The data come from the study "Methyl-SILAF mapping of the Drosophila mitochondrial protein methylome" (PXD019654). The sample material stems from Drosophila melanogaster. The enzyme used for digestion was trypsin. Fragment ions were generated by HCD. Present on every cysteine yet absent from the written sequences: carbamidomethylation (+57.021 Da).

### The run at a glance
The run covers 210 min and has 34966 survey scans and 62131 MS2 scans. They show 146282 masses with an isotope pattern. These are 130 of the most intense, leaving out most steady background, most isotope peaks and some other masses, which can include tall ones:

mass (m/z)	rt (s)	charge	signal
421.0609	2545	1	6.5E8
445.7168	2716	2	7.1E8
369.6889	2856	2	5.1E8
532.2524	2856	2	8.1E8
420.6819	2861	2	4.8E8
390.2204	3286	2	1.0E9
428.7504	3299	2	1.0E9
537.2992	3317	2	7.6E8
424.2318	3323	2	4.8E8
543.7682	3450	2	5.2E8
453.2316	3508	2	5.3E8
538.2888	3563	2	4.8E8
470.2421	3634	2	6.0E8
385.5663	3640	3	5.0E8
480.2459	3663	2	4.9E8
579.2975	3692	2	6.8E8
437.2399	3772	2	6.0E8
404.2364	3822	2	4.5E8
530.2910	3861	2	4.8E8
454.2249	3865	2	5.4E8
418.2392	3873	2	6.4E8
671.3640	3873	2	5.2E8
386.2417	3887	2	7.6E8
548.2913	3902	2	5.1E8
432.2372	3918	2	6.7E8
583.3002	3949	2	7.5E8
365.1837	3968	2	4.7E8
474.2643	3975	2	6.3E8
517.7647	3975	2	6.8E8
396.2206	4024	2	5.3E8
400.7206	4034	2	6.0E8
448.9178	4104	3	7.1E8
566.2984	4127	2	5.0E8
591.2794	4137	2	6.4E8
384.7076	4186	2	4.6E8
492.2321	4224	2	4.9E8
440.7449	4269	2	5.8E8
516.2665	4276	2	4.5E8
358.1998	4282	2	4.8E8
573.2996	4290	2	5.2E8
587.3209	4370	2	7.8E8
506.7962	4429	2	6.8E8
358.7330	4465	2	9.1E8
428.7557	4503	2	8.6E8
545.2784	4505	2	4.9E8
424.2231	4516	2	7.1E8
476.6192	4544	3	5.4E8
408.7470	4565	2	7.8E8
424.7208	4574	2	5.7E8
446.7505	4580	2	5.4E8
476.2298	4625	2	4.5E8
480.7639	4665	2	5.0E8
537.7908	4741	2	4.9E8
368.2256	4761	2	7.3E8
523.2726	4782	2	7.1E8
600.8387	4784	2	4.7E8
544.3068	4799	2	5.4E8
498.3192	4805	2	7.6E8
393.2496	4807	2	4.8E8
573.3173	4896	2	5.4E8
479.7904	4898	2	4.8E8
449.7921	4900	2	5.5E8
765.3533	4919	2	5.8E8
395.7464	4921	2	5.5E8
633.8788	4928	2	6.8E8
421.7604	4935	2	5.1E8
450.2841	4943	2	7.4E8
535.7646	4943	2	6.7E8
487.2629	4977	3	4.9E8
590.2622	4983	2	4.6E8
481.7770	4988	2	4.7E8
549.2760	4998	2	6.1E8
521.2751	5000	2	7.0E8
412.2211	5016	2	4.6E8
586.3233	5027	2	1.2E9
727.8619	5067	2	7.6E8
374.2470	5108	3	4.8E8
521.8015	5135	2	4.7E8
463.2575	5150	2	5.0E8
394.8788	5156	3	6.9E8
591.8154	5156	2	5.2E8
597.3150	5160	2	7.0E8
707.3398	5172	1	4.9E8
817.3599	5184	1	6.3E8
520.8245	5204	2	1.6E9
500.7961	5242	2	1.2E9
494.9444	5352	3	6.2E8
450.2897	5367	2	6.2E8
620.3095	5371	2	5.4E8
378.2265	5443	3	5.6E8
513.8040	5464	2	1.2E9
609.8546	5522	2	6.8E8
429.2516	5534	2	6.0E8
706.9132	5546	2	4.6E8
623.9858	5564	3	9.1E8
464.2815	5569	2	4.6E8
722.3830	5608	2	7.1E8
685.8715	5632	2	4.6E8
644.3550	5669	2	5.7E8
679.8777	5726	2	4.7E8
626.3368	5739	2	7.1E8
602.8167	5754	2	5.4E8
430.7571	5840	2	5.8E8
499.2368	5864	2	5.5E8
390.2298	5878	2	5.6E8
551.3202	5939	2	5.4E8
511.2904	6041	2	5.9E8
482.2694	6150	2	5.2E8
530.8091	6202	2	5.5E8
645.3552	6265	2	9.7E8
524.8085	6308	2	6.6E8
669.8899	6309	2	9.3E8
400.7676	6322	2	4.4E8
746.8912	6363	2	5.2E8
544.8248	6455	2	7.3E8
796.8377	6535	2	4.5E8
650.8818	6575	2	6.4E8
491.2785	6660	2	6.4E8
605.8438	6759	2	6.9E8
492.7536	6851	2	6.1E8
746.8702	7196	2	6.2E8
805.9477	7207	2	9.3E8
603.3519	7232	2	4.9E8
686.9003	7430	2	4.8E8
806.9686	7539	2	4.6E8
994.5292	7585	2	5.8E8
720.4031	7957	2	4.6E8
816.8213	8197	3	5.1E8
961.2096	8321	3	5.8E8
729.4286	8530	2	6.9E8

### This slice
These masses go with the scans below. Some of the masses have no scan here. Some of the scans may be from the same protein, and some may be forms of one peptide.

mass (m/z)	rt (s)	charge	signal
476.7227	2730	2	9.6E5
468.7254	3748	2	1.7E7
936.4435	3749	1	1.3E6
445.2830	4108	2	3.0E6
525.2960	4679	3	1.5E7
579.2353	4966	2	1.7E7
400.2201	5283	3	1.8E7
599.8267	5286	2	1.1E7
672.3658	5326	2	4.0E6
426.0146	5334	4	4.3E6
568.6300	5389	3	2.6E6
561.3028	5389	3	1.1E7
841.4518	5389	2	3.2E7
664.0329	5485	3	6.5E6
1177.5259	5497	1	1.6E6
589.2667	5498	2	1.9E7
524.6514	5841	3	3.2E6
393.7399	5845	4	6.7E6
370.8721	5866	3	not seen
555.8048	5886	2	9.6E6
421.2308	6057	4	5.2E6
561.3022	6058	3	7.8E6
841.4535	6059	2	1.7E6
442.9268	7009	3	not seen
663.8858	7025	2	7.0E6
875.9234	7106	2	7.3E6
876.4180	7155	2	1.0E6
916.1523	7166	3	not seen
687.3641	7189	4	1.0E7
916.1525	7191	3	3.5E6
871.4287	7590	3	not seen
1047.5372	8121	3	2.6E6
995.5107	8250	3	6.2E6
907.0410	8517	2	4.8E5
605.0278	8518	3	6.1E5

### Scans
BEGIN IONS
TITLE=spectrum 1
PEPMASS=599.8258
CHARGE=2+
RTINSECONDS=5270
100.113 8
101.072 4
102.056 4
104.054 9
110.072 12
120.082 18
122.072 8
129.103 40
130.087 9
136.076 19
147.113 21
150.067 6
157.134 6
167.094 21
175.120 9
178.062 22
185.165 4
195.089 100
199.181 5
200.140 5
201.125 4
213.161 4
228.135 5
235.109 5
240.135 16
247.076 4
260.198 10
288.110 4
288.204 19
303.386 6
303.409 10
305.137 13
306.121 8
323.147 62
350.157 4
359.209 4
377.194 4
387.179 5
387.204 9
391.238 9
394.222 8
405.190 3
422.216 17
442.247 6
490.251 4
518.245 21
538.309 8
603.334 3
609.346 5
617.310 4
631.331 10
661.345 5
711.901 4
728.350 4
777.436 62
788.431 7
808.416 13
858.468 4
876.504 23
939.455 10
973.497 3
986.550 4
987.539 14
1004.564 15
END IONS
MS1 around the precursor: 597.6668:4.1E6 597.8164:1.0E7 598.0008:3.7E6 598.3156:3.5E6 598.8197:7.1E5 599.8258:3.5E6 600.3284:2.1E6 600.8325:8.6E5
What each peak is: [(101.072, "imm Q"), (104.054, "imm M"), (110.072, "imm H"), (120.082, "imm F"), (129.103, "y1-H2O+"), (130.087, "y1-NH3+"), (147.113, "y1+"), (167.094, "a2+"), (195.089, "b2+"), (200.140, "internal-QV-CO"), (228.135, "internal-QV"), (240.135, "internal-PAA"), (260.198, "y2+"), (305.137, "b3-H2O+"), (306.121, "b3-NH3+"), (323.147, "b3+"), (350.157, "internal-AFM"), (387.204, "internal-PAAF"), (391.238, "y3+"), (394.222, "a4+"), (405.190, "b4-NH3+"), (422.216, "b4+"), (518.245, "internal-PAAFM"), (538.309, "y4+"), (609.346, "y5+"), (631.331, "internal-PAAFMI"), (661.345, "b7+"), (777.436, "y7+"), (808.416, "b8+"), (876.504, "y8+"), (939.455, "b9+"), (987.539, "y9-NH3+"), (1004.564, "y9+")]
Candidate peptides:
- GHQVPAAFMIK [very strong, 99%]
Source protein: Dipeptidase B, isoform A (Dip-B, Q9VFQ9)

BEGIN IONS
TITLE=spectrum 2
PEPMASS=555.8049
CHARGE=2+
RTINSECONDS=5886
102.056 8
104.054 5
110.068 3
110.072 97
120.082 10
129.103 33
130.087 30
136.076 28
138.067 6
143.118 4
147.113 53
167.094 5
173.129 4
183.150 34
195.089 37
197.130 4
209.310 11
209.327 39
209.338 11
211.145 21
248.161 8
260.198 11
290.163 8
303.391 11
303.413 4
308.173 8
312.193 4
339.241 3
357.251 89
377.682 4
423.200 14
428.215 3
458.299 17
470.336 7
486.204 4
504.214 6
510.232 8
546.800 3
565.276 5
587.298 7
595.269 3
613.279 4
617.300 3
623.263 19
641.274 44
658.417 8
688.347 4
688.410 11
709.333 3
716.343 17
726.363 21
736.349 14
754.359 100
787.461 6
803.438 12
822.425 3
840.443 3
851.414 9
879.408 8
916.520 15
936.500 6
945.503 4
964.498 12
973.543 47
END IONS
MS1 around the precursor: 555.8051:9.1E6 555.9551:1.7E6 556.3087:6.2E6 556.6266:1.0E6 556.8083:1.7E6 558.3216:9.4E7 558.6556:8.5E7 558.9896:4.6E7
What each peak is: [(104.054, "imm M"), (110.072, "imm H"), (129.103, "y1-H2O+"), (130.087, "y1-NH3+"), (147.113, "y1+"), (167.094, "a2+"), (183.150, "internal-LP-CO"), (195.089, "b2+"), (211.145, "internal-LP"), (260.198, "y2+"), (290.163, "b3-H2O+"), (308.173, "b3+"), (339.241, "y3-H2O+"), (357.251, "y3+"), (377.682, "b7++"), (423.200, "b4+"), (470.336, "y4+"), (510.232, "b5+"), (546.800, "p-H2O++"), (613.279, "a6+"), (623.263, "b6-H2O+"), (641.274, "b6+"), (688.410, "y6+"), (726.363, "a7+"), (736.349, "b7-H2O+"), (754.359, "b7+"), (803.438, "y7+"), (851.414, "b8+"), (916.520, "y8+"), (936.500, "a9+"), (964.498, "b9+"), (973.543, "y9+")]
Candidate peptides:
- HGLDSMLPIK [very strong, 99%]
Source protein: Dipeptidase B, isoform A (Dip-B, Q9VFQ9)
Likely co-fragmented peptide: LRGMEEYESLPLTK [z=3] - y2+ 248.161, y4+ 458.299, b5+ 587.298, y6+ 658.417, b6+ 716.343, y7+ 787.461, b7+ 879.408

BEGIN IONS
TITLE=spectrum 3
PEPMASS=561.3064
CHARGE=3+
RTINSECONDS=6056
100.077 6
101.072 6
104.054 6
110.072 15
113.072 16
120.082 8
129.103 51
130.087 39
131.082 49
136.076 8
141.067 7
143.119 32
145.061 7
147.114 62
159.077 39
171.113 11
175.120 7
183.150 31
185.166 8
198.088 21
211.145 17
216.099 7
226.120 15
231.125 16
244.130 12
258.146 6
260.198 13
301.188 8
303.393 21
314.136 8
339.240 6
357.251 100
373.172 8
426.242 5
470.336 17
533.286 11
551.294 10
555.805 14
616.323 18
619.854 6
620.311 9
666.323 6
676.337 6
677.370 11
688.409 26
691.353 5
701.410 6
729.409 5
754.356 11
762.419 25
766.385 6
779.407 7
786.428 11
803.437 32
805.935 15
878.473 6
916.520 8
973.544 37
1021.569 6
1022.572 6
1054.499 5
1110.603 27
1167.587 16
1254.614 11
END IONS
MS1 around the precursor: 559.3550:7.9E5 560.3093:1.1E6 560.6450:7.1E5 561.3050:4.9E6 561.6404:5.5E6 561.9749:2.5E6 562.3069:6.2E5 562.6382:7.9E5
Against scan 2, this peptide measures about 571.30 Da heavier. The peaks in common include that scan's y1+, y2+, y3+, y4+, y6+, y7+, y8+ and y9+. Shifted by that mass: that scan's b2+ to 766.385 (b8+ here).
What each peak is: [(104.054, "imm M"), (110.072, "imm H"), (129.103, "y1-H2O+"), (130.087, "y1-NH3+"), (131.082, "a2+"), (141.067, "b2-H2O+"), (143.119, "internal-GL-CO"), (145.061, "internal-SG"), (147.114, "y1+"), (159.077, "b2+"), (171.113, "internal-GL"), (183.150, "internal-LP-CO"), (198.088, "b3-H2O+"), (211.145, "internal-LP"), (216.099, "b3+"), (244.130, "internal-DK"), (258.146, "internal-SGL"), (260.198, "y2+"), (339.240, "y3-H2O+"), (357.251, "y3+"), (373.172, "internal-SGLD"), (470.336, "y4+"), (555.805, "y10++"), (619.854, "y11++"), (677.370, "y12++"), (688.409, "y6+"), (691.353, "b7-H2O+"), (762.419, "y14++"), (766.385, "b8+"), (803.437, "y7+"), (805.935, "y15++"), (916.520, "y8+"), (973.544, "y9+"), (1110.603, "y10+")]
Candidate peptides:
- ASGLDKHGLDSMLPIK [very strong, 99%]
Source protein: Dipeptidase B, isoform A (Dip-B, Q9VFQ9)

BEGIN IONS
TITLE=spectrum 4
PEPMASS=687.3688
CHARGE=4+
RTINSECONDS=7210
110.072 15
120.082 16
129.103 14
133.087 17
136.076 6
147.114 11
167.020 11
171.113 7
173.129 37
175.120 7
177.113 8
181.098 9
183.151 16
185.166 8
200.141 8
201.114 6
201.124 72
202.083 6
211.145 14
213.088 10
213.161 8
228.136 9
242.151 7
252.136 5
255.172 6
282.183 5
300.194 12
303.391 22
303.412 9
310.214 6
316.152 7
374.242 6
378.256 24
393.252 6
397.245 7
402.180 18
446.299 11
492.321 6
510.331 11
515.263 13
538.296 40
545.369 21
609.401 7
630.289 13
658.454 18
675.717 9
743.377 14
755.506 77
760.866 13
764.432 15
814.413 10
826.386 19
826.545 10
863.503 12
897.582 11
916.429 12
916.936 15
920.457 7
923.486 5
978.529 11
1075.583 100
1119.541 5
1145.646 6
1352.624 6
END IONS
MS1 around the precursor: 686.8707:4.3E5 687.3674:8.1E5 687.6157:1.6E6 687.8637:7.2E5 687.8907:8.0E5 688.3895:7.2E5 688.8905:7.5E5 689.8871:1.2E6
What each peak is: [(110.072, "imm H"), (129.103, "y1-H2O+"), (136.076, "imm Y"), (147.114, "y1+"), (242.151, "internal-IAG"), (282.183, "internal-APL"), (310.214, "internal-PLV"), (378.256, "y7++"), (402.180, "b3+"), (446.299, "y4+"), (510.331, "internal-PLVSL"), (515.263, "b4+"), (545.369, "y5+"), (609.401, "internal-PLVSLV"), (630.289, "b5+"), (658.454, "y6+"), (743.377, "b6+"), (755.506, "y7+"), (760.866, "b15++"), (814.413, "b7+"), (826.386, "b16++"), (826.545, "y8+"), (897.582, "y9+"), (916.429, "b18-H2O++"), (916.936, "b18-H2O++ iso1"), (1352.624, "b13+")]
Candidate peptides:
- YTHIDIAGSAGEHPAMPTAAPLVSLVK [strong, 90%]
Source protein: Dipeptidase B, isoform A (Dip-B, Q9VFQ9)
Likely co-fragmented peptide: SLVPDVYNLNLK [z=2] - b2+ 201.124, b3+ 300.194, y3+ 374.242, b4+ 397.245, y6+ 764.432, y7+ 863.503, y8+ 978.529, y9+ 1075.583

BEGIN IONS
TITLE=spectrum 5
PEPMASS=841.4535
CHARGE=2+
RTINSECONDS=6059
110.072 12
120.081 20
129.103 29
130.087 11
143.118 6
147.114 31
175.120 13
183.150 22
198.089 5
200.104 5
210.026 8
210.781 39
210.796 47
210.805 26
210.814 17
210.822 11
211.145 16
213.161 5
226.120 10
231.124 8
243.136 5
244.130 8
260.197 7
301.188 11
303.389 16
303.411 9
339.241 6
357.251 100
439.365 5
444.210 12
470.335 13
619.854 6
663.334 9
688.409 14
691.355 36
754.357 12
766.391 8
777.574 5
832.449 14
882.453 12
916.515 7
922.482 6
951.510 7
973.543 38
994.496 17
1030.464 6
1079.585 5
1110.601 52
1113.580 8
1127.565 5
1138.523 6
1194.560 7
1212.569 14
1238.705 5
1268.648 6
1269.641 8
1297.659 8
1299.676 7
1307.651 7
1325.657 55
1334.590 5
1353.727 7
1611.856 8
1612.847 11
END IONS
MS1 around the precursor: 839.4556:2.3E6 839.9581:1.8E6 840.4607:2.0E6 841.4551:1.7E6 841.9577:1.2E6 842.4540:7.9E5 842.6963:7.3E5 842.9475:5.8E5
Same neutral mass as scan 3, at another charge and at about the same time. Shared peaks include scan 3's y2+, y3+, y4+, y6+, y8+, y9+, y10+ and y11++.
What each peak is: [(110.072, "imm H"), (129.103, "y1-H2O+"), (130.087, "y1-NH3+"), (147.114, "y1+"), (183.150, "internal-LP-CO"), (198.089, "b3-H2O+"), (211.145, "internal-LP"), (244.130, "internal-DK"), (260.197, "y2+"), (339.241, "y3-H2O+"), (357.251, "y3+"), (444.210, "b5+"), (470.335, "y4+"), (619.854, "y11++"), (663.334, "b13++"), (688.409, "y6+"), (691.355, "b7-H2O+"), (766.391, "b8+"), (832.449, "p-H2O++"), (916.515, "y8+"), (973.543, "y9+"), (994.496, "b10+"), (1110.601, "y10+"), (1194.560, "b12-H2O+"), (1212.569, "b12+"), (1238.705, "y11+"), (1297.659, "a13+"), (1307.651, "b13-H2O+"), (1325.657, "b13+"), (1353.727, "y12+")]
Candidate peptides:
- ASGLDKHGLDSMLPIK [very strong, 99%]
Source protein: Dipeptidase B, isoform A (Dip-B, Q9VFQ9)

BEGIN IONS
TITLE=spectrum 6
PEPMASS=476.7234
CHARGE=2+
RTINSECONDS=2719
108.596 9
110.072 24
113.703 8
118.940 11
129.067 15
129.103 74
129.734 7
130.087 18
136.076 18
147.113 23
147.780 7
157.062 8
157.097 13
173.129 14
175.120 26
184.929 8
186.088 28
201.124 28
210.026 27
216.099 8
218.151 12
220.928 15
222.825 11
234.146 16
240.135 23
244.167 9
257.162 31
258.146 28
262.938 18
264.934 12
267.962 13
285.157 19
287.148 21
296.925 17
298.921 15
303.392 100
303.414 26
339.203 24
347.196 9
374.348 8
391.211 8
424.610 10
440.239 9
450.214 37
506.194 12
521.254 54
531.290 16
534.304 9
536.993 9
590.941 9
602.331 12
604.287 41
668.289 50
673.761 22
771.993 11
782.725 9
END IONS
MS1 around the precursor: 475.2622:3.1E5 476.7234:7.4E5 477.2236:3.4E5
What each peak is: [(129.067, "b2+"), (175.120, "y1+"), (186.088, "b3+"), (257.162, "a4+"), (285.157, "b4+"), (450.214, "y4+"), (521.254, "y5+"), (604.287, "y6-CH4SO+"), (668.289, "y6+")]
Candidate peptides:
- AGGVM(+15.99)AGMSR [very strong, 99%]
Source protein: Dipeptidase B, isoform A (Dip-B, Q9VFQ9)

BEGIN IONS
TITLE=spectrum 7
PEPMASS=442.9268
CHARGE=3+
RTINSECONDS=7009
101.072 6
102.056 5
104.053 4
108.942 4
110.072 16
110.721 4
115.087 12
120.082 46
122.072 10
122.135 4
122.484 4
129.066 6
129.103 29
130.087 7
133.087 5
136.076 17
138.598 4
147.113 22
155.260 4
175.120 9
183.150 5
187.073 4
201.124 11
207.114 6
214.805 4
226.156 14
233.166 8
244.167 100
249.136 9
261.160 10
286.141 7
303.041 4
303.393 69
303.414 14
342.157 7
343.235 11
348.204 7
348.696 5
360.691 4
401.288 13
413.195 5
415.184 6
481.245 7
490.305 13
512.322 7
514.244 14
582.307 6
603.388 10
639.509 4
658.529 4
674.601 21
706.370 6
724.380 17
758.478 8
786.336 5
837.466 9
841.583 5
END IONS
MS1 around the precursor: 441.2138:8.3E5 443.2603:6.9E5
What each peak is: [(101.072, "a2+"), (110.072, "imm H"), (120.082, "imm F"), (129.066, "b2+"), (129.103, "y1-H2O+"), (130.087, "y1-NH3+"), (147.113, "y1+"), (226.156, "y2-H2O+"), (233.166, "internal-LF-CO"), (244.167, "y2+"), (261.160, "internal-LF"), (342.157, "internal-GFH"), (343.235, "y3+"), (413.195, "b4+"), (490.305, "y4+"), (514.244, "b5+"), (603.388, "y5+"), (706.370, "b7-H2O+"), (724.380, "b7+"), (837.466, "b8+")]
Candidate peptides:
- AGFHTPLLFVPK [very strong, 99%]
Source protein: Dipeptidase B, isoform A (Dip-B, Q9VFQ9)

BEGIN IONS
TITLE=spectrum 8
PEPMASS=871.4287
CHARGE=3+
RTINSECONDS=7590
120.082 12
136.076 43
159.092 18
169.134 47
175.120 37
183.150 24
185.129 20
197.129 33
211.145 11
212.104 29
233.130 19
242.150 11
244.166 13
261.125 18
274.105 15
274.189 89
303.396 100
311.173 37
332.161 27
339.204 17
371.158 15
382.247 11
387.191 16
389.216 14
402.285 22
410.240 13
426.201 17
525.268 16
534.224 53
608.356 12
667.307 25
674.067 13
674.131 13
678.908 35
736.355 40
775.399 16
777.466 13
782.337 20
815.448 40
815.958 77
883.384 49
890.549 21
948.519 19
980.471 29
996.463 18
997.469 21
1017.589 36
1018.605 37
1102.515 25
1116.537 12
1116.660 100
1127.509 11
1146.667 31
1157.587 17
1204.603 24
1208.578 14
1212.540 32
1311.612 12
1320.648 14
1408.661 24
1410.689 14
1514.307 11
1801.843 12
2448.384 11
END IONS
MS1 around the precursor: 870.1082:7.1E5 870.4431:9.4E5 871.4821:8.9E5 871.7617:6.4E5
What each peak is: nothing assigned
Candidate peptides: no reliable match

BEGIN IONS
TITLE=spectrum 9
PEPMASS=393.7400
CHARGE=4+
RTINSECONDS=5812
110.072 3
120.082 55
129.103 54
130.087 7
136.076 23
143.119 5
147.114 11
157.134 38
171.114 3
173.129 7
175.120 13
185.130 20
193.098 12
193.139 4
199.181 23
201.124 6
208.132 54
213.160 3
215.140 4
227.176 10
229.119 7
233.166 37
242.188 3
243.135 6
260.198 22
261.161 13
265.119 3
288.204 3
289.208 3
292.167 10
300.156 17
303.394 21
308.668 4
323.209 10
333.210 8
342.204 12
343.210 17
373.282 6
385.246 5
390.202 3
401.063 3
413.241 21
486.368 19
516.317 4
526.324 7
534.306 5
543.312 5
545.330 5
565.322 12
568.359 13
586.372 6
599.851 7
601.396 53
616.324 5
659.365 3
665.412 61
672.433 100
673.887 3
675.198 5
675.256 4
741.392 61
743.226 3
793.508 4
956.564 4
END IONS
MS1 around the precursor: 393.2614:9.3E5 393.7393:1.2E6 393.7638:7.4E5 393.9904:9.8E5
What each peak is: [(120.082, "imm F"), (136.076, "imm Y"), (175.120, "y1+"), (199.181, "a2+"), (227.176, "b2+"), (323.209, "internal-KPP"), (333.210, "y6++"), (343.210, "y3+"), (390.202, "internal-FLE"), (534.306, "y9-H2O++"), (543.312, "y9++"), (568.359, "y5+"), (599.851, "y10++"), (665.412, "y6+"), (793.508, "y7+"), (956.564, "y8+")]
Candidate peptides:
- IIFLEYKPPKPAR [very strong, 99%]
Source protein: Dipeptidase B, isoform A (Dip-B, Q9VFQ9)
Likely co-fragmented peptide: IADLLLK [z=2] - y1+ 147.114, b2+ 185.130, y2+ 260.198, b3+ 300.156, y3+ 373.282, b4+ 413.241, y4+ 486.368, b5+ 526.324, y5+ 601.396, y6+ 672.433

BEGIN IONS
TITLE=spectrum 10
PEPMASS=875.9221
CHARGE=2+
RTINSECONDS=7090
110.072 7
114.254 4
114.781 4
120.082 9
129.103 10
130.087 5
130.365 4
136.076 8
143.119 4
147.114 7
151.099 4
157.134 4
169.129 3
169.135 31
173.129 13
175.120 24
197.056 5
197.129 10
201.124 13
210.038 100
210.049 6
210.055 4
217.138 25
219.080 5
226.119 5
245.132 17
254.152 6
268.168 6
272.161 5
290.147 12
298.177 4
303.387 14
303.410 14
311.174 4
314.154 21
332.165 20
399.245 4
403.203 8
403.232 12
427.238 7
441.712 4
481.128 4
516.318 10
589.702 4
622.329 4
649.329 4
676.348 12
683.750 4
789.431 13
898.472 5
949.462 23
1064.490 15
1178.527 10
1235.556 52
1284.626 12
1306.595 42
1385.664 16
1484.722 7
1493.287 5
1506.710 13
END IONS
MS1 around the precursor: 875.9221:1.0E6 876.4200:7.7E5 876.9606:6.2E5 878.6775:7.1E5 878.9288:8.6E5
What each peak is: [(173.129, "internal-SL-CO"), (175.120, "y1+"), (201.124, "internal-SL"), (217.138, "a2+"), (219.080, "internal-MS"), (245.132, "b2+"), (254.152, "internal-SLA-H2O"), (272.161, "internal-SLA"), (290.147, "y2+"), (314.154, "b3-H2O+"), (332.165, "b3+"), (403.203, "internal-MSLA"), (403.232, "y3+"), (427.238, "b4-H2O+"), (516.318, "y4+"), (676.348, "y5+"), (789.431, "y6+"), (949.462, "y7+"), (1064.490, "y8+"), (1178.527, "y9+"), (1235.556, "y10+"), (1306.595, "y11+"), (1506.710, "y13+")]
Candidate peptides:
- LMSLAGNDCLCIIDR [very strong, 99%]
Source protein: Dipeptidase B, isoform A (Dip-B, Q9VFQ9)

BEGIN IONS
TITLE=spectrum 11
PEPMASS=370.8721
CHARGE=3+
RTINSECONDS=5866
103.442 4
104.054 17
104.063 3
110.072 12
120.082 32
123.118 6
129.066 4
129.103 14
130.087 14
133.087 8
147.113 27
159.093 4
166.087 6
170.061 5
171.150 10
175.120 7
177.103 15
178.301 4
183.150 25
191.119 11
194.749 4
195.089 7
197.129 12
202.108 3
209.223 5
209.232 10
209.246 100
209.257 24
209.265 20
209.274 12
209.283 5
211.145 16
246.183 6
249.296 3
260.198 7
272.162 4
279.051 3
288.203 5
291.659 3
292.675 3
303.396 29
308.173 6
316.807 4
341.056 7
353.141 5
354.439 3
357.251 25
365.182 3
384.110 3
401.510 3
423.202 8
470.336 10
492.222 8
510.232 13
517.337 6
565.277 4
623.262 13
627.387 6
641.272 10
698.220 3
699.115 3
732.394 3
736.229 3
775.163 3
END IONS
Same neutral mass as scan 2, at another charge and at about the same time. The peaks in common include that scan's b3+, b4+, b5+, b6+, y1+, y2+, y3+ and y4+.
What each peak is: [(104.054, "imm M"), (110.072, "imm H"), (129.103, "y1-H2O+"), (130.087, "y1-NH3+"), (147.113, "y1+"), (195.089, "b2+"), (260.198, "y2+"), (292.675, "y5-NH3++"), (308.173, "b3+"), (357.251, "y3+"), (423.202, "b4+"), (470.336, "y4+"), (492.222, "b5-H2O+"), (510.232, "b5+"), (623.262, "b6-H2O+"), (641.272, "b6+")]
Candidate peptides:
- HGLDSMLPIK [very strong, 99%]
Source protein: Dipeptidase B, isoform A (Dip-B, Q9VFQ9)

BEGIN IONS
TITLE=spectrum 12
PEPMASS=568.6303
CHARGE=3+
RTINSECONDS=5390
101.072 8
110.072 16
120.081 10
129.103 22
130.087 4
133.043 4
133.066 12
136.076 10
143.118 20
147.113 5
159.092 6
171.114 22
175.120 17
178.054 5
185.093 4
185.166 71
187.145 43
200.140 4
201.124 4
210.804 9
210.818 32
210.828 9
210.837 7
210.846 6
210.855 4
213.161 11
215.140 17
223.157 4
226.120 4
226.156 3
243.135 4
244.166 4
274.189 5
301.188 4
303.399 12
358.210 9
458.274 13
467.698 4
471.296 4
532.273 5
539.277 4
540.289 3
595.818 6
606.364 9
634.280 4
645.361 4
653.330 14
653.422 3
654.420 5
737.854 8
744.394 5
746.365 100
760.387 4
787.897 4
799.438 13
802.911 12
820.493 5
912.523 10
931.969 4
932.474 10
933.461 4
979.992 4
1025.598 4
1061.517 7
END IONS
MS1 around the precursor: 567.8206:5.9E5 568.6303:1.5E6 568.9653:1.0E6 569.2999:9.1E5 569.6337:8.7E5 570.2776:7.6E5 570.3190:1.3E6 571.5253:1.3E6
What each peak is: nothing assigned
Candidate peptides: no reliable match

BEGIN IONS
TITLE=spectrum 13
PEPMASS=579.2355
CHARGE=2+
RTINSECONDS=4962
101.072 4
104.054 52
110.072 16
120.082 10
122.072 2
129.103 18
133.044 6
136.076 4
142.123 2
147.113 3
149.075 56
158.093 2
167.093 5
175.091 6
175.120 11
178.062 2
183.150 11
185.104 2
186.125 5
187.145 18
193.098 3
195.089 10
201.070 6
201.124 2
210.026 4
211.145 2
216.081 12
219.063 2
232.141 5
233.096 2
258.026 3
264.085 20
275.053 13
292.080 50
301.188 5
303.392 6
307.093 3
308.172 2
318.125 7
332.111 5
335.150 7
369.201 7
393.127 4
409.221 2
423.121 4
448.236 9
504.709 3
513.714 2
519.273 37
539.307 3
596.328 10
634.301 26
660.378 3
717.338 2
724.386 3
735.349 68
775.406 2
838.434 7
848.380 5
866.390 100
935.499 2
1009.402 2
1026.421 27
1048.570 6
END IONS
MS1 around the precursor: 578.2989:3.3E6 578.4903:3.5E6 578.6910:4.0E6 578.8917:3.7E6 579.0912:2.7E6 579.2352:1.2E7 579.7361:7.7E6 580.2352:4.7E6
What each peak is: [(104.054, "imm M"), (133.044, "imm C(cam)"), (158.093, "y1-NH3+"), (175.120, "y1+"), (233.096, "internal-MT"), (264.085, "a2+"), (292.080, "b2+"), (318.125, "y2-NH3+"), (335.150, "y2+"), (393.127, "internal-CMT"), (423.121, "b3+"), (448.236, "y3+"), (504.709, "y8-H2O++"), (513.714, "y8++"), (519.273, "y4+"), (634.301, "y5+"), (717.338, "y6-H2O+"), (735.349, "y6+"), (848.380, "y7-H2O+"), (866.390, "y7+"), (1009.402, "y8-NH3+"), (1026.421, "y8+")]
Candidate peptides:
- MCMTDALCR [very strong, 99%]
Source protein: Dipeptidase B, isoform A (Dip-B, Q9VFQ9)

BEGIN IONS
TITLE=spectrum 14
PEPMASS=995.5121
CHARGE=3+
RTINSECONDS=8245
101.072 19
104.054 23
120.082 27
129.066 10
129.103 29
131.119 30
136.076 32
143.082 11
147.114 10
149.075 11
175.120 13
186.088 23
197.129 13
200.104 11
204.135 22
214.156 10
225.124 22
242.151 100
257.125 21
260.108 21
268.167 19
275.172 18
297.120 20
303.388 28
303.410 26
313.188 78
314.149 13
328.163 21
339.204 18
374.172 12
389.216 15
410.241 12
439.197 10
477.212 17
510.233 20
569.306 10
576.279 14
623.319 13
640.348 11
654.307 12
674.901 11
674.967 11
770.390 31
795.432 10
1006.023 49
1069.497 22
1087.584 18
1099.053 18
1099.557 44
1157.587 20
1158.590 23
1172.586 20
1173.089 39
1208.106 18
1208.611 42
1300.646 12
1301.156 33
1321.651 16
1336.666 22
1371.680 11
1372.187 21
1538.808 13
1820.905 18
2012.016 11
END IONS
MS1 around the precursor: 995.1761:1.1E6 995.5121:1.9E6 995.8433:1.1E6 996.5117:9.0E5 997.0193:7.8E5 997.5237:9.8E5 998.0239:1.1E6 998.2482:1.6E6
What each peak is: [(101.072, "imm Q"), (120.082, "imm F"), (129.103, "y1-H2O+"), (147.114, "y1+"), (200.104, "internal-AAG"), (204.135, "y2+"), (214.156, "a2+"), (225.124, "b2-NH3+"), (242.151, "b2+"), (257.125, "internal-AGQ"), (275.172, "y3+"), (313.188, "b3+"), (328.163, "internal-QAAG"), (374.172, "internal-EPF"), (389.216, "y4+"), (569.306, "b6+"), (623.319, "y6+"), (640.348, "b7+"), (770.390, "y7+"), (1006.023, "y18++"), (1069.497, "y10+"), (1099.053, "y20++"), (1099.557, "y20++ iso1"), (1172.586, "y21++"), (1173.089, "y21++ iso1"), (1208.106, "y22++"), (1208.611, "y22++ iso1"), (1300.646, "y24++"), (1301.156, "y24++ iso1"), (1321.651, "y12-NH3+"), (1371.680, "y26++"), (1372.187, "y26++ iso1"), (1538.808, "y14+")]
Candidate peptides:
- LQAAGQAFGEPFEVSILRPSDFSFNAGK with an M+1 precursor [very strong, 99%]
Source protein: Dipeptidase B, isoform A (Dip-B, Q9VFQ9)

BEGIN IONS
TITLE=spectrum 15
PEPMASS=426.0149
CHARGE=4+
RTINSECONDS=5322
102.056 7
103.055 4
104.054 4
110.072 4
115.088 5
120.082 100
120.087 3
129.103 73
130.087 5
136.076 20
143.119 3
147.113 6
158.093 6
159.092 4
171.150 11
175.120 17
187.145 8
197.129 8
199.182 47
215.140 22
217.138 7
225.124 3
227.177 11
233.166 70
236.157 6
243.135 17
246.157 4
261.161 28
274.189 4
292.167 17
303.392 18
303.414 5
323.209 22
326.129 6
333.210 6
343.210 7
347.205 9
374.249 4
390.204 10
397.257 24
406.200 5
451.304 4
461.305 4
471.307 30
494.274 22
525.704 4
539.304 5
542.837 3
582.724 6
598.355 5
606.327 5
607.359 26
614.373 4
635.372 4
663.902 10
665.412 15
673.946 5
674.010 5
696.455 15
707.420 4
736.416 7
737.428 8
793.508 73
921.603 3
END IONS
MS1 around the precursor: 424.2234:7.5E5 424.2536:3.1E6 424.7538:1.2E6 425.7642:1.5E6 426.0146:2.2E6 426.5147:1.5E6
What each peak is: [(102.056, "imm E"), (120.082, "imm F"), (129.103, "y1-H2O+"), (130.087, "y1-NH3+"), (136.076, "imm Y"), (147.113, "y1+"), (199.182, "a2+"), (215.140, "internal-LE-CO"), (225.124, "internal-LE-H2O"), (227.177, "b2+"), (233.166, "internal-IF-CO"), (236.157, "y4++"), (243.135, "internal-LE"), (261.161, "internal-IF"), (292.167, "internal-YK"), (323.209, "internal-KPP"), (374.249, "b3+"), (390.204, "internal-FLE"), (397.257, "y7++"), (406.200, "internal-LEY"), (451.304, "internal-KPPK"), (461.305, "y8++"), (471.307, "y4+"), (542.837, "y9++"), (607.359, "y10++"), (663.902, "b11++"), (696.455, "y6+"), (793.508, "y7+"), (921.603, "y8+")]
Candidate peptides:
- IIFLEYKPPKPARK with an M+1 precursor [very strong, 99%]
Source protein: Dipeptidase B, isoform A (Dip-B, Q9VFQ9)

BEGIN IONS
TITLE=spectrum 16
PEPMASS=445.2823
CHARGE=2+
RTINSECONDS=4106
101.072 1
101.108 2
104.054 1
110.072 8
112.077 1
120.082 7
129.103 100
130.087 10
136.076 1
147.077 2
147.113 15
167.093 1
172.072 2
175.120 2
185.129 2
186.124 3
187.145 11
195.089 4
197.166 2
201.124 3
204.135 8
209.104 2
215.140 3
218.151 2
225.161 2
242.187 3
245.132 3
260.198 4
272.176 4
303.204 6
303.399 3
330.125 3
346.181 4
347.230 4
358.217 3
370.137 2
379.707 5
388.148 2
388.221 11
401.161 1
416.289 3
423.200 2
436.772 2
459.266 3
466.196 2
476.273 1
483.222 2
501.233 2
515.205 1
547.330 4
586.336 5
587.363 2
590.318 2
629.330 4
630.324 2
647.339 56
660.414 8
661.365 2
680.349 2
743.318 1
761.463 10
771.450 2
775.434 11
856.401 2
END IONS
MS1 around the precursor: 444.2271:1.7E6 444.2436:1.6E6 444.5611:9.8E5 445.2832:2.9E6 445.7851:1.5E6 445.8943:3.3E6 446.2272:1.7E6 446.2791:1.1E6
What each peak is: [(101.108, "a1+"), (104.054, "imm M"), (129.103, "y1-H2O+"), (130.087, "y1-NH3+"), (147.113, "y1+"), (186.124, "y2-H2O+"), (204.135, "y2+"), (303.204, "y3+"), (416.289, "y4+"), (436.772, "p-NH3++"), (547.330, "y5+"), (587.363, "b5+"), (660.414, "y6+"), (761.463, "y7+")]
Candidate peptides:
- KTLMLVGK [very strong, 99%]
Source protein: Dipeptidase B, isoform A (Dip-B, Q9VFQ9)

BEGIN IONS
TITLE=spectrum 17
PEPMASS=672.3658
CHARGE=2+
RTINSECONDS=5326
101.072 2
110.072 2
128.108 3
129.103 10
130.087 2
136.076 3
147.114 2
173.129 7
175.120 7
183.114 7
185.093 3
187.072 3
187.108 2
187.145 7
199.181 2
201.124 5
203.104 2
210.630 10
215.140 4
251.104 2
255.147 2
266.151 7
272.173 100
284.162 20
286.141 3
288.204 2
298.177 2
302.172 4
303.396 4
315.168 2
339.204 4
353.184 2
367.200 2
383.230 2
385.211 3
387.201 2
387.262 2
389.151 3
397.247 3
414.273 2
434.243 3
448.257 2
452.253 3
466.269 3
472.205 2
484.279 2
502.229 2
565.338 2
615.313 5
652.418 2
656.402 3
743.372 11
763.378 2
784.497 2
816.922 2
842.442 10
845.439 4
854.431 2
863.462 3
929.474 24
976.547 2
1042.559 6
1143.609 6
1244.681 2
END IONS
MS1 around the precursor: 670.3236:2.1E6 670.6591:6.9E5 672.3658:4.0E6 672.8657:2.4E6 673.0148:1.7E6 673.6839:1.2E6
What each peak is: [(101.072, "imm Q"), (173.129, "a2+"), (175.120, "y1+"), (183.114, "b2-H2O+"), (185.093, "internal-TT-H2O"), (187.108, "internal-SV"), (187.145, "internal-TL-CO"), (201.124, "b2+"), (203.104, "internal-TT"), (215.140, "internal-TL"), (255.147, "y2-NH3+"), (272.173, "y2+"), (284.162, "b3-H2O+"), (302.172, "b3+"), (315.168, "internal-SVQ"), (387.201, "y3+"), (397.247, "b4-H2O+"), (472.205, "internal-QIDD"), (484.279, "b5-H2O+"), (502.229, "y4+"), (615.313, "y5+"), (743.372, "y6+"), (842.442, "y7+"), (929.474, "y8+"), (1042.559, "y9+"), (1143.609, "y10+")]
Candidate peptides:
- VTTLSVQIDDPR [very strong, 99%]
Source protein: Dipeptidase B, isoform A (Dip-B, Q9VFQ9)

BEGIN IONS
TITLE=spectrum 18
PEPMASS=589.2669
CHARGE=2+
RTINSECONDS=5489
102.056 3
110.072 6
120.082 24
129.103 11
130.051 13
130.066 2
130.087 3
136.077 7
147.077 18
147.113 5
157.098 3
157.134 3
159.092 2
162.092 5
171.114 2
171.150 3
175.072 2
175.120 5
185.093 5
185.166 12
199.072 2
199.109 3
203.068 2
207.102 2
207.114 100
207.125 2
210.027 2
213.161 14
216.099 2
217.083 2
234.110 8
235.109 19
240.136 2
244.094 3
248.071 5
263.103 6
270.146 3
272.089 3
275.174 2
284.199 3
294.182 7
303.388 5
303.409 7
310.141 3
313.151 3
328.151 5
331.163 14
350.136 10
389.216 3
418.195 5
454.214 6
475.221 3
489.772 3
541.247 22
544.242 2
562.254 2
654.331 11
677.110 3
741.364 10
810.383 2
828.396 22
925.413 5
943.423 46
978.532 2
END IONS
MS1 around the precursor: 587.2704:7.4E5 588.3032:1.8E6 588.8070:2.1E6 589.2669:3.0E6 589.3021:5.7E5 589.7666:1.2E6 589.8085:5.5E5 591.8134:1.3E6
What each peak is: [(120.082, "imm F"), (129.103, "y1-H2O+"), (130.087, "y1-NH3+"), (147.077, "internal-SS-CO"), (147.113, "y1+"), (175.072, "internal-SS"), (203.068, "internal-DS"), (207.114, "a2+"), (235.109, "b2+"), (248.071, "internal-SC"), (263.103, "internal-FD"), (294.182, "y2+"), (350.136, "b3+"), (454.214, "y3+"), (541.247, "y4+"), (654.331, "y5+"), (741.364, "y6+"), (810.383, "y7-H2O+"), (828.396, "y7+"), (925.413, "y8-H2O+"), (943.423, "y8+")]
Candidate peptides:
- SFDSSISCFK [very strong, 99%]
Source protein: Dipeptidase B, isoform A (Dip-B, Q9VFQ9)

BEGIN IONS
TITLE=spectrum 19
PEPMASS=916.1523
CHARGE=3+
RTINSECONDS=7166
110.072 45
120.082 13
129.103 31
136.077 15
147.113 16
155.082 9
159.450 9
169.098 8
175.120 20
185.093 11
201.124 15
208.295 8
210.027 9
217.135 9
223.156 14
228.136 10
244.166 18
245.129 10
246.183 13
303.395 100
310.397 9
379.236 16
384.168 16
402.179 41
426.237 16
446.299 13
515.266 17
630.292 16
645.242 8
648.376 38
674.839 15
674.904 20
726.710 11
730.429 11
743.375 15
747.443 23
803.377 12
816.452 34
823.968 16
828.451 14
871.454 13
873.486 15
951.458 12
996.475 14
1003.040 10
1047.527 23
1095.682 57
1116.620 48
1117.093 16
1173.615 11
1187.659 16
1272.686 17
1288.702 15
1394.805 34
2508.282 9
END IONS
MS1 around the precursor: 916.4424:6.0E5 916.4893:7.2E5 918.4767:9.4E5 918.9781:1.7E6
The same neutral mass as scan 4, at another charge. The peaks in common include scan 4's b3+, b4+, b5+, b6+, y1+ and y4+.
What each peak is: [(110.072, "imm H"), (129.103, "y1-H2O+"), (136.077, "imm Y"), (147.113, "y1+"), (246.183, "y2+"), (384.168, "b3-H2O+"), (402.179, "b3+"), (446.299, "y4+"), (515.266, "b4+"), (630.292, "b5+"), (743.375, "b6+"), (996.475, "b20++"), (1095.682, "y11+"), (1394.805, "y14+")]
Candidate peptides:
- YTHIDIAGSAGEHPAMPTAAPLVSLVK [strong, 90%]
Source protein: Dipeptidase B, isoform A (Dip-B, Q9VFQ9)

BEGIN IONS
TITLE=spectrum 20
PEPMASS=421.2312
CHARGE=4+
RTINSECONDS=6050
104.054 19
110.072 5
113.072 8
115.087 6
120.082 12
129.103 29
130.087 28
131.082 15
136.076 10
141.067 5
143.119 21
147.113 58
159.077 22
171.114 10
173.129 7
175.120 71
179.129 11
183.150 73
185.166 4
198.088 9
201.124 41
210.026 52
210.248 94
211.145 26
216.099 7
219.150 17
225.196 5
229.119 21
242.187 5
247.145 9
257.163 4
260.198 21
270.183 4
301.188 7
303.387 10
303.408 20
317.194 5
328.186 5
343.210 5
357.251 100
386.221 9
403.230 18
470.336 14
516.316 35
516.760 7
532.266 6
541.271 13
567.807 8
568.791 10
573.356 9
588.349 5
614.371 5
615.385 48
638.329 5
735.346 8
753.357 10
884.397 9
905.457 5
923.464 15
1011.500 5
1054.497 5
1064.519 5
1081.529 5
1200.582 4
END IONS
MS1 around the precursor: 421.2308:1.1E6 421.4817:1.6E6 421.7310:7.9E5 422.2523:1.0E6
The same neutral mass as scan 3, at another charge and at about the same time. The peaks in common include that scan's b2+, b3+, y1+, y2+, y3+ and y4+.
What each peak is: [(104.054, "imm M"), (110.072, "imm H"), (129.103, "y1-H2O+"), (130.087, "y1-NH3+"), (131.082, "a2+"), (141.067, "b2-H2O+"), (147.113, "y1+"), (159.077, "b2+"), (179.129, "y3++"), (198.088, "b3-H2O+"), (216.099, "b3+"), (242.187, "y2-H2O+"), (260.198, "y2+"), (301.188, "y5++"), (357.251, "y3+"), (470.336, "y4+"), (532.266, "b11-H2O++"), (541.271, "b11++"), (1081.529, "b11+")]
Candidate peptides:
- ASGLDKHGLDSMLPIK [strong, 90%]
Source protein: Dipeptidase B, isoform A (Dip-B, Q9VFQ9)

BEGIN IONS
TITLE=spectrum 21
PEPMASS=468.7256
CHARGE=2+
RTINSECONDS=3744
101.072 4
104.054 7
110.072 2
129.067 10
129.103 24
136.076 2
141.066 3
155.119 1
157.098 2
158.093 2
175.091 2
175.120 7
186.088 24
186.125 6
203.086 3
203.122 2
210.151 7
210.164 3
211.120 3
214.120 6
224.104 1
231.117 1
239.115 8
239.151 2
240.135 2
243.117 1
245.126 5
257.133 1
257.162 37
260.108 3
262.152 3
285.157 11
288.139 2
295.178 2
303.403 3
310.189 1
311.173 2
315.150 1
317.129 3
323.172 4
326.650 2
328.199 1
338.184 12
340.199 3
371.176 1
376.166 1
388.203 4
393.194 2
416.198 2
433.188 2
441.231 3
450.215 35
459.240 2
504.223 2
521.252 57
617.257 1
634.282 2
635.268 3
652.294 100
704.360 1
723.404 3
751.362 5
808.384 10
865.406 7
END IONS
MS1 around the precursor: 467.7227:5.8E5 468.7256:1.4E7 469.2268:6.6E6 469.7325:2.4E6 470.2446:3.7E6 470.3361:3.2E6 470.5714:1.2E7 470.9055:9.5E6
Relative to scan 6, the neutral mass is about 16.00 Da lighter. The peaks in common include scan 6's b2+, b3+, b4+, y1+, y4+ and y5+. Shifted by that mass: that scan's y6+ to 652.294.
What each peak is: [(101.072, "a2+"), (104.054, "imm M"), (129.067, "b2+"), (129.103, "internal-GV-CO"), (157.098, "internal-GV"), (158.093, "a3+"), (175.091, "internal-MA-CO"), (175.120, "y1+"), (186.088, "b3+"), (203.086, "internal-MA"), (203.122, "internal-VM-CO"), (214.120, "internal-GGV"), (231.117, "internal-VM"), (245.126, "y2-NH3+"), (257.162, "a4+"), (260.108, "internal-MAG"), (262.152, "y2+"), (285.157, "b4+"), (288.139, "internal-GVM"), (326.650, "y6++"), (376.166, "y3-NH3+"), (388.203, "a5+"), (393.194, "y3+"), (416.198, "b5+"), (433.188, "y4-NH3+"), (450.215, "y4+"), (504.223, "y5-NH3+"), (521.252, "y5+"), (634.282, "y6-H2O+"), (635.268, "y6-NH3+"), (652.294, "y6+"), (751.362, "y7+"), (808.384, "y8+"), (865.406, "y9+")]
Candidate peptides:
- AGGVMAGMSR [very strong, 99%]
Source protein: Dipeptidase B, isoform A (Dip-B, Q9VFQ9)

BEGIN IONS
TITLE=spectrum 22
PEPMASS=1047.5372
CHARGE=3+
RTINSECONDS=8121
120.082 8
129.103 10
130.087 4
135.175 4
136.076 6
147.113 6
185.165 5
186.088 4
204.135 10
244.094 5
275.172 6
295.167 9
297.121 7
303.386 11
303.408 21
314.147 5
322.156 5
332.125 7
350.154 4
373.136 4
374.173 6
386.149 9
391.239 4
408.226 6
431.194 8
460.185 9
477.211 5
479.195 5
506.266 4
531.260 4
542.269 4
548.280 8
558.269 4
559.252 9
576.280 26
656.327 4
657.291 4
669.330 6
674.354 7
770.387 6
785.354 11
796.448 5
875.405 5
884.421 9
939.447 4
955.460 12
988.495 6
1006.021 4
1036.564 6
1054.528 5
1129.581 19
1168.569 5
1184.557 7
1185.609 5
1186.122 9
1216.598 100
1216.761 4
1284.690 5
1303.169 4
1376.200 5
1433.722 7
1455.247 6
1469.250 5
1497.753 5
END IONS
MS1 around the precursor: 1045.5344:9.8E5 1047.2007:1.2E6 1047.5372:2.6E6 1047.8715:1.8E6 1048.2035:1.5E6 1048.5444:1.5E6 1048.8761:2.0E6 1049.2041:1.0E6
What each peak is: nothing assigned
Candidate peptides: unidentified

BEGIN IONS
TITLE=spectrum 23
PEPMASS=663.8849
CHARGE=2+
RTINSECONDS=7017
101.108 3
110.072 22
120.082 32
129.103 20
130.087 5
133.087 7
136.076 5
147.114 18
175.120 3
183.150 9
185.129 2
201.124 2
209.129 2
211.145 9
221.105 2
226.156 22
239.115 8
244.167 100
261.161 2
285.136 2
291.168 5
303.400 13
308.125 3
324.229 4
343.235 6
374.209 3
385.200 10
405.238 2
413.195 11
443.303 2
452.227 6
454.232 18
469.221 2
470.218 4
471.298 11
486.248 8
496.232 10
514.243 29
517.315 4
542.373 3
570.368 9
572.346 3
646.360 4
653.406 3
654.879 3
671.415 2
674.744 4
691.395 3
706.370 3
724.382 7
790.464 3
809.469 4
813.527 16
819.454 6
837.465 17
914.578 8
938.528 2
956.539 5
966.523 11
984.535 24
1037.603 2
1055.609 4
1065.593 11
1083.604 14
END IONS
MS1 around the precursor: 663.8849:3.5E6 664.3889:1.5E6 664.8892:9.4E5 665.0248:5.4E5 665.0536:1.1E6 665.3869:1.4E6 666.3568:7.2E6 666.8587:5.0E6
Same neutral mass as scan 7, at another charge and at about the same time. Recurring here: that scan's b4+, b5+, b7+, b8+, y1+, y2+ and y3+.
What each peak is: [(101.108, "imm K"), (110.072, "imm H"), (120.082, "imm F"), (129.103, "y1-H2O+"), (130.087, "y1-NH3+"), (147.114, "y1+"), (183.150, "internal-PL-CO"), (211.145, "internal-PL"), (221.105, "internal-HT-H2O"), (226.156, "y2-H2O+"), (239.115, "internal-HT"), (244.167, "y2+"), (261.161, "internal-LF"), (285.136, "internal-FH"), (324.229, "internal-PLL"), (343.235, "y3+"), (385.200, "a4+"), (413.195, "b4+"), (471.298, "internal-PLLF"), (486.248, "a5+"), (496.232, "b5-H2O+"), (514.243, "b5+"), (517.315, "y9-H2O++"), (570.368, "internal-PLLFV"), (654.879, "p-H2O++"), (706.370, "b7-H2O+"), (724.382, "b7+"), (809.469, "a8+"), (813.527, "y7+"), (819.454, "b8-H2O+"), (837.465, "b8+"), (914.578, "y8+"), (956.539, "a9+"), (966.523, "b9-H2O+"), (984.535, "b9+"), (1055.609, "a10+"), (1065.593, "b10-H2O+"), (1083.604, "b10+")]
Candidate peptides:
- AGFHTPLLFVPK [very strong, 99%]
Source protein: Dipeptidase B, isoform A (Dip-B, Q9VFQ9)

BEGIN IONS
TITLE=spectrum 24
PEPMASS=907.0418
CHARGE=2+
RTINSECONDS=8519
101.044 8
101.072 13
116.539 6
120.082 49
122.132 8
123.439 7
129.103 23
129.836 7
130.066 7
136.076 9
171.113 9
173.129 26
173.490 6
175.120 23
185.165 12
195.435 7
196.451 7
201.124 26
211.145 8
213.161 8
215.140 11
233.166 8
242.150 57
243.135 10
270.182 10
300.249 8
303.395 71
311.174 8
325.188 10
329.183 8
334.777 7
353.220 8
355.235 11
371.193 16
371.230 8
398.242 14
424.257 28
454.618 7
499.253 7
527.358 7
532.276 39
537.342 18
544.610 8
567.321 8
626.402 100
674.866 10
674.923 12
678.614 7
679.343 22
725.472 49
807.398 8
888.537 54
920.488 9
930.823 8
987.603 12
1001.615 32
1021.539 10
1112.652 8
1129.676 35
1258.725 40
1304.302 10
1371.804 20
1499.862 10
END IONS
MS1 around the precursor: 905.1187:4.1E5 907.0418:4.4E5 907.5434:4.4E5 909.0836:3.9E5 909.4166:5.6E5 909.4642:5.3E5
What each peak is: [(101.072, "imm Q"), (136.076, "imm Y"), (171.113, "internal-LG"), (173.129, "a2+"), (175.120, "y1+"), (185.165, "internal-VL-CO"), (201.124, "b2+"), (211.145, "internal-PI"), (213.161, "internal-VL"), (215.140, "internal-LE-CO"), (242.150, "internal-QL"), (243.135, "internal-LE"), (270.182, "internal-VLG"), (353.220, "b4-H2O+"), (355.235, "internal-IQL"), (371.193, "internal-LEQ"), (371.230, "b4+"), (424.257, "b5-H2O+"), (537.342, "b6-H2O+"), (626.402, "y5+"), (725.472, "y6+"), (888.537, "y7+"), (1001.615, "y8+"), (1112.652, "y9-NH3+"), (1129.676, "y9+"), (1258.725, "y10+"), (1371.804, "y11+"), (1499.862, "y13+")]
Candidate peptides:
- TVLGALEQLYVPIQLR [very strong, 99%]
Source protein: Dipeptidase B, isoform A (Dip-B, Q9VFQ9)

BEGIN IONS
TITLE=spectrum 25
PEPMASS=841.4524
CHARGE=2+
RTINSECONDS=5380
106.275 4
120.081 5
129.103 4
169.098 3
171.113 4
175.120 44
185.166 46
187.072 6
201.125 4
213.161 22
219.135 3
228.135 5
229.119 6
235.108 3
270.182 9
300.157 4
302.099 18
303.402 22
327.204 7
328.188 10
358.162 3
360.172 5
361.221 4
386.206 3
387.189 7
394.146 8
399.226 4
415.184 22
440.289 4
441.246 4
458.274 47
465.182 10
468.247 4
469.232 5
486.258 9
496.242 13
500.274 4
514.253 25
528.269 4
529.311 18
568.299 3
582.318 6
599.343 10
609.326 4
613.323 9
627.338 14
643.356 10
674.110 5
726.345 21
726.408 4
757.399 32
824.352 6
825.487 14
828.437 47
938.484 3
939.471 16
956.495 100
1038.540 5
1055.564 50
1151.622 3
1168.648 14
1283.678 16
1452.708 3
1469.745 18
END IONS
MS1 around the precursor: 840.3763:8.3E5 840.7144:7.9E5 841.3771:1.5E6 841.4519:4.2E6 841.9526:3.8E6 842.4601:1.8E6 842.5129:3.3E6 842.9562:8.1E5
What each peak is: [(169.098, "internal-AP"), (171.113, "internal-IG"), (175.120, "y1+"), (185.166, "a2+"), (187.072, "internal-GE"), (201.125, "internal-DL-CO"), (213.161, "b2+"), (228.135, "internal-VQ"), (229.119, "internal-DL"), (270.182, "b3+"), (300.157, "internal-IGE"), (302.099, "internal-GED"), (328.188, "internal-DLV"), (358.162, "internal-EDL"), (361.221, "y3+"), (399.226, "b4+"), (415.184, "internal-IGED"), (441.246, "y4-NH3+"), (458.274, "y4+"), (486.258, "a5+"), (496.242, "b5-H2O+"), (514.253, "b5+"), (529.311, "y5+"), (599.343, "a6+"), (609.326, "b6-H2O+"), (627.338, "b6+"), (643.356, "y6+"), (726.408, "b7+"), (757.399, "y7+"), (828.437, "y8+"), (938.484, "y9-H2O+"), (939.471, "y9-NH3+"), (956.495, "y9+"), (1038.540, "y10-NH3+"), (1055.564, "y10+"), (1151.622, "y11-NH3+"), (1168.648, "y11+"), (1283.678, "y12+"), (1452.708, "y14-NH3+"), (1469.745, "y14+")]
Candidate peptides:
- VIGEDLVQANNAPSVR [very strong, 99%]
Source protein: Dipeptidase B, isoform A (Dip-B, Q9VFQ9)

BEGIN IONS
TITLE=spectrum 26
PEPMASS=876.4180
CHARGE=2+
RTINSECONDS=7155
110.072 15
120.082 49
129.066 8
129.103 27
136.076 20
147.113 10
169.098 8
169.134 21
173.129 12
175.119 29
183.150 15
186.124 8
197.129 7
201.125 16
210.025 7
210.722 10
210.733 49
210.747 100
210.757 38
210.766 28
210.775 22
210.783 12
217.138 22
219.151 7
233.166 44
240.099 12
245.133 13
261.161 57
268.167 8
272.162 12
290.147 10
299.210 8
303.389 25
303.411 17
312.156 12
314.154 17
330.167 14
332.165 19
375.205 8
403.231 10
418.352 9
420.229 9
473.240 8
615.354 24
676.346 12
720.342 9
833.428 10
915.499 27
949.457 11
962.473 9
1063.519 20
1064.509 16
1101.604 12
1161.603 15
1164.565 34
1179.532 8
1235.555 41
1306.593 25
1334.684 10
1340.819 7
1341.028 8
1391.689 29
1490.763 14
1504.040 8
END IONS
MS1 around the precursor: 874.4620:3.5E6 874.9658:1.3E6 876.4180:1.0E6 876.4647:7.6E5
What each peak is: [(175.119, "y1+"), (217.138, "a2+"), (245.133, "b2+"), (290.147, "y2+"), (314.154, "b3-H2O+"), (332.165, "b3+"), (403.231, "y3+"), (676.346, "y5+"), (949.457, "y7+"), (1235.555, "y10+"), (1306.593, "y11+")]
Candidate peptides:
- LMSLAGNDCLCIIDR with an M+1 precursor [strong, 90%]
Source protein: Dipeptidase B, isoform A (Dip-B, Q9VFQ9)

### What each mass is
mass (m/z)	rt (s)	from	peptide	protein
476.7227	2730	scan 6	AGGVM(+15.99)AGMSR	Dip-B
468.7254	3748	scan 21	AGGVMAGMSR	Dip-B
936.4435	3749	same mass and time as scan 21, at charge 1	AGGVMAGMSR	Dip-B
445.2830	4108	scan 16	KTLMLVGK	Dip-B
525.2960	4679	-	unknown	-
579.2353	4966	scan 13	MCMTDALCR	Dip-B
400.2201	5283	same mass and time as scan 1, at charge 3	GHQVPAAFMIK	Dip-B
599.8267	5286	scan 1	GHQVPAAFMIK	Dip-B
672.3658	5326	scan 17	VTTLSVQIDDPR	Dip-B
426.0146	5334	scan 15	IIFLEYKPPKPARK with an M+1 precursor	Dip-B
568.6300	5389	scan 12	unknown	-
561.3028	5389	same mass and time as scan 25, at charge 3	VIGEDLVQANNAPSVR	Dip-B
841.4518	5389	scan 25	VIGEDLVQANNAPSVR	Dip-B
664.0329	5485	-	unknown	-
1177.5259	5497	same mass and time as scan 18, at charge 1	SFDSSISCFK	Dip-B
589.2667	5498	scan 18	SFDSSISCFK	Dip-B
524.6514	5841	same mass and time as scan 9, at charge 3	IIFLEYKPPKPAR	Dip-B
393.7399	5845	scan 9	IIFLEYKPPKPAR	Dip-B
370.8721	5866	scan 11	HGLDSMLPIK	Dip-B
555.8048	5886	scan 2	HGLDSMLPIK	Dip-B
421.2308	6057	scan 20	ASGLDKHGLDSMLPIK	Dip-B
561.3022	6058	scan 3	ASGLDKHGLDSMLPIK	Dip-B
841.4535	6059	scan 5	ASGLDKHGLDSMLPIK	Dip-B
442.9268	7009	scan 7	AGFHTPLLFVPK	Dip-B
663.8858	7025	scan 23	AGFHTPLLFVPK	Dip-B
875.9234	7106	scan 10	LMSLAGNDCLCIIDR	Dip-B
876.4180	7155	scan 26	LMSLAGNDCLCIIDR with an M+1 precursor	Dip-B
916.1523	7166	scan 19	YTHIDIAGSAGEHPAMPTAAPLVSLVK	Dip-B
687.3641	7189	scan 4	YTHIDIAGSAGEHPAMPTAAPLVSLVK	Dip-B
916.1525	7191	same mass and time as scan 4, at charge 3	YTHIDIAGSAGEHPAMPTAAPLVSLVK	Dip-B
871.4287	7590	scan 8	unknown	-
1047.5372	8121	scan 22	unknown	-
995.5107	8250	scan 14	LQAAGQAFGEPFEVSILRPSDFSFNAGK with an M+1 precursor	Dip-B
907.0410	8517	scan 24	TVLGALEQLYVPIQLR	Dip-B
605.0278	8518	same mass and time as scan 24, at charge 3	TVLGALEQLYVPIQLR	Dip-B

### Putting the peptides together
- Scans 1, 2, 3, 4, 5, 6, 7, 9, 10, 11, 13, 14, 15, 16, 17, 18, 19, 20, 21, 23, 24, 25 and 26: 16 peptides of Dipeptidase B, isoform A (Dip-B, Q9VFQ9). These scans cover residues 16-30, 50-59, 98-109, 120-135, 145-156, 236-256, 269-278, 344-352, 403-446 and 450-503 of its 508 residues.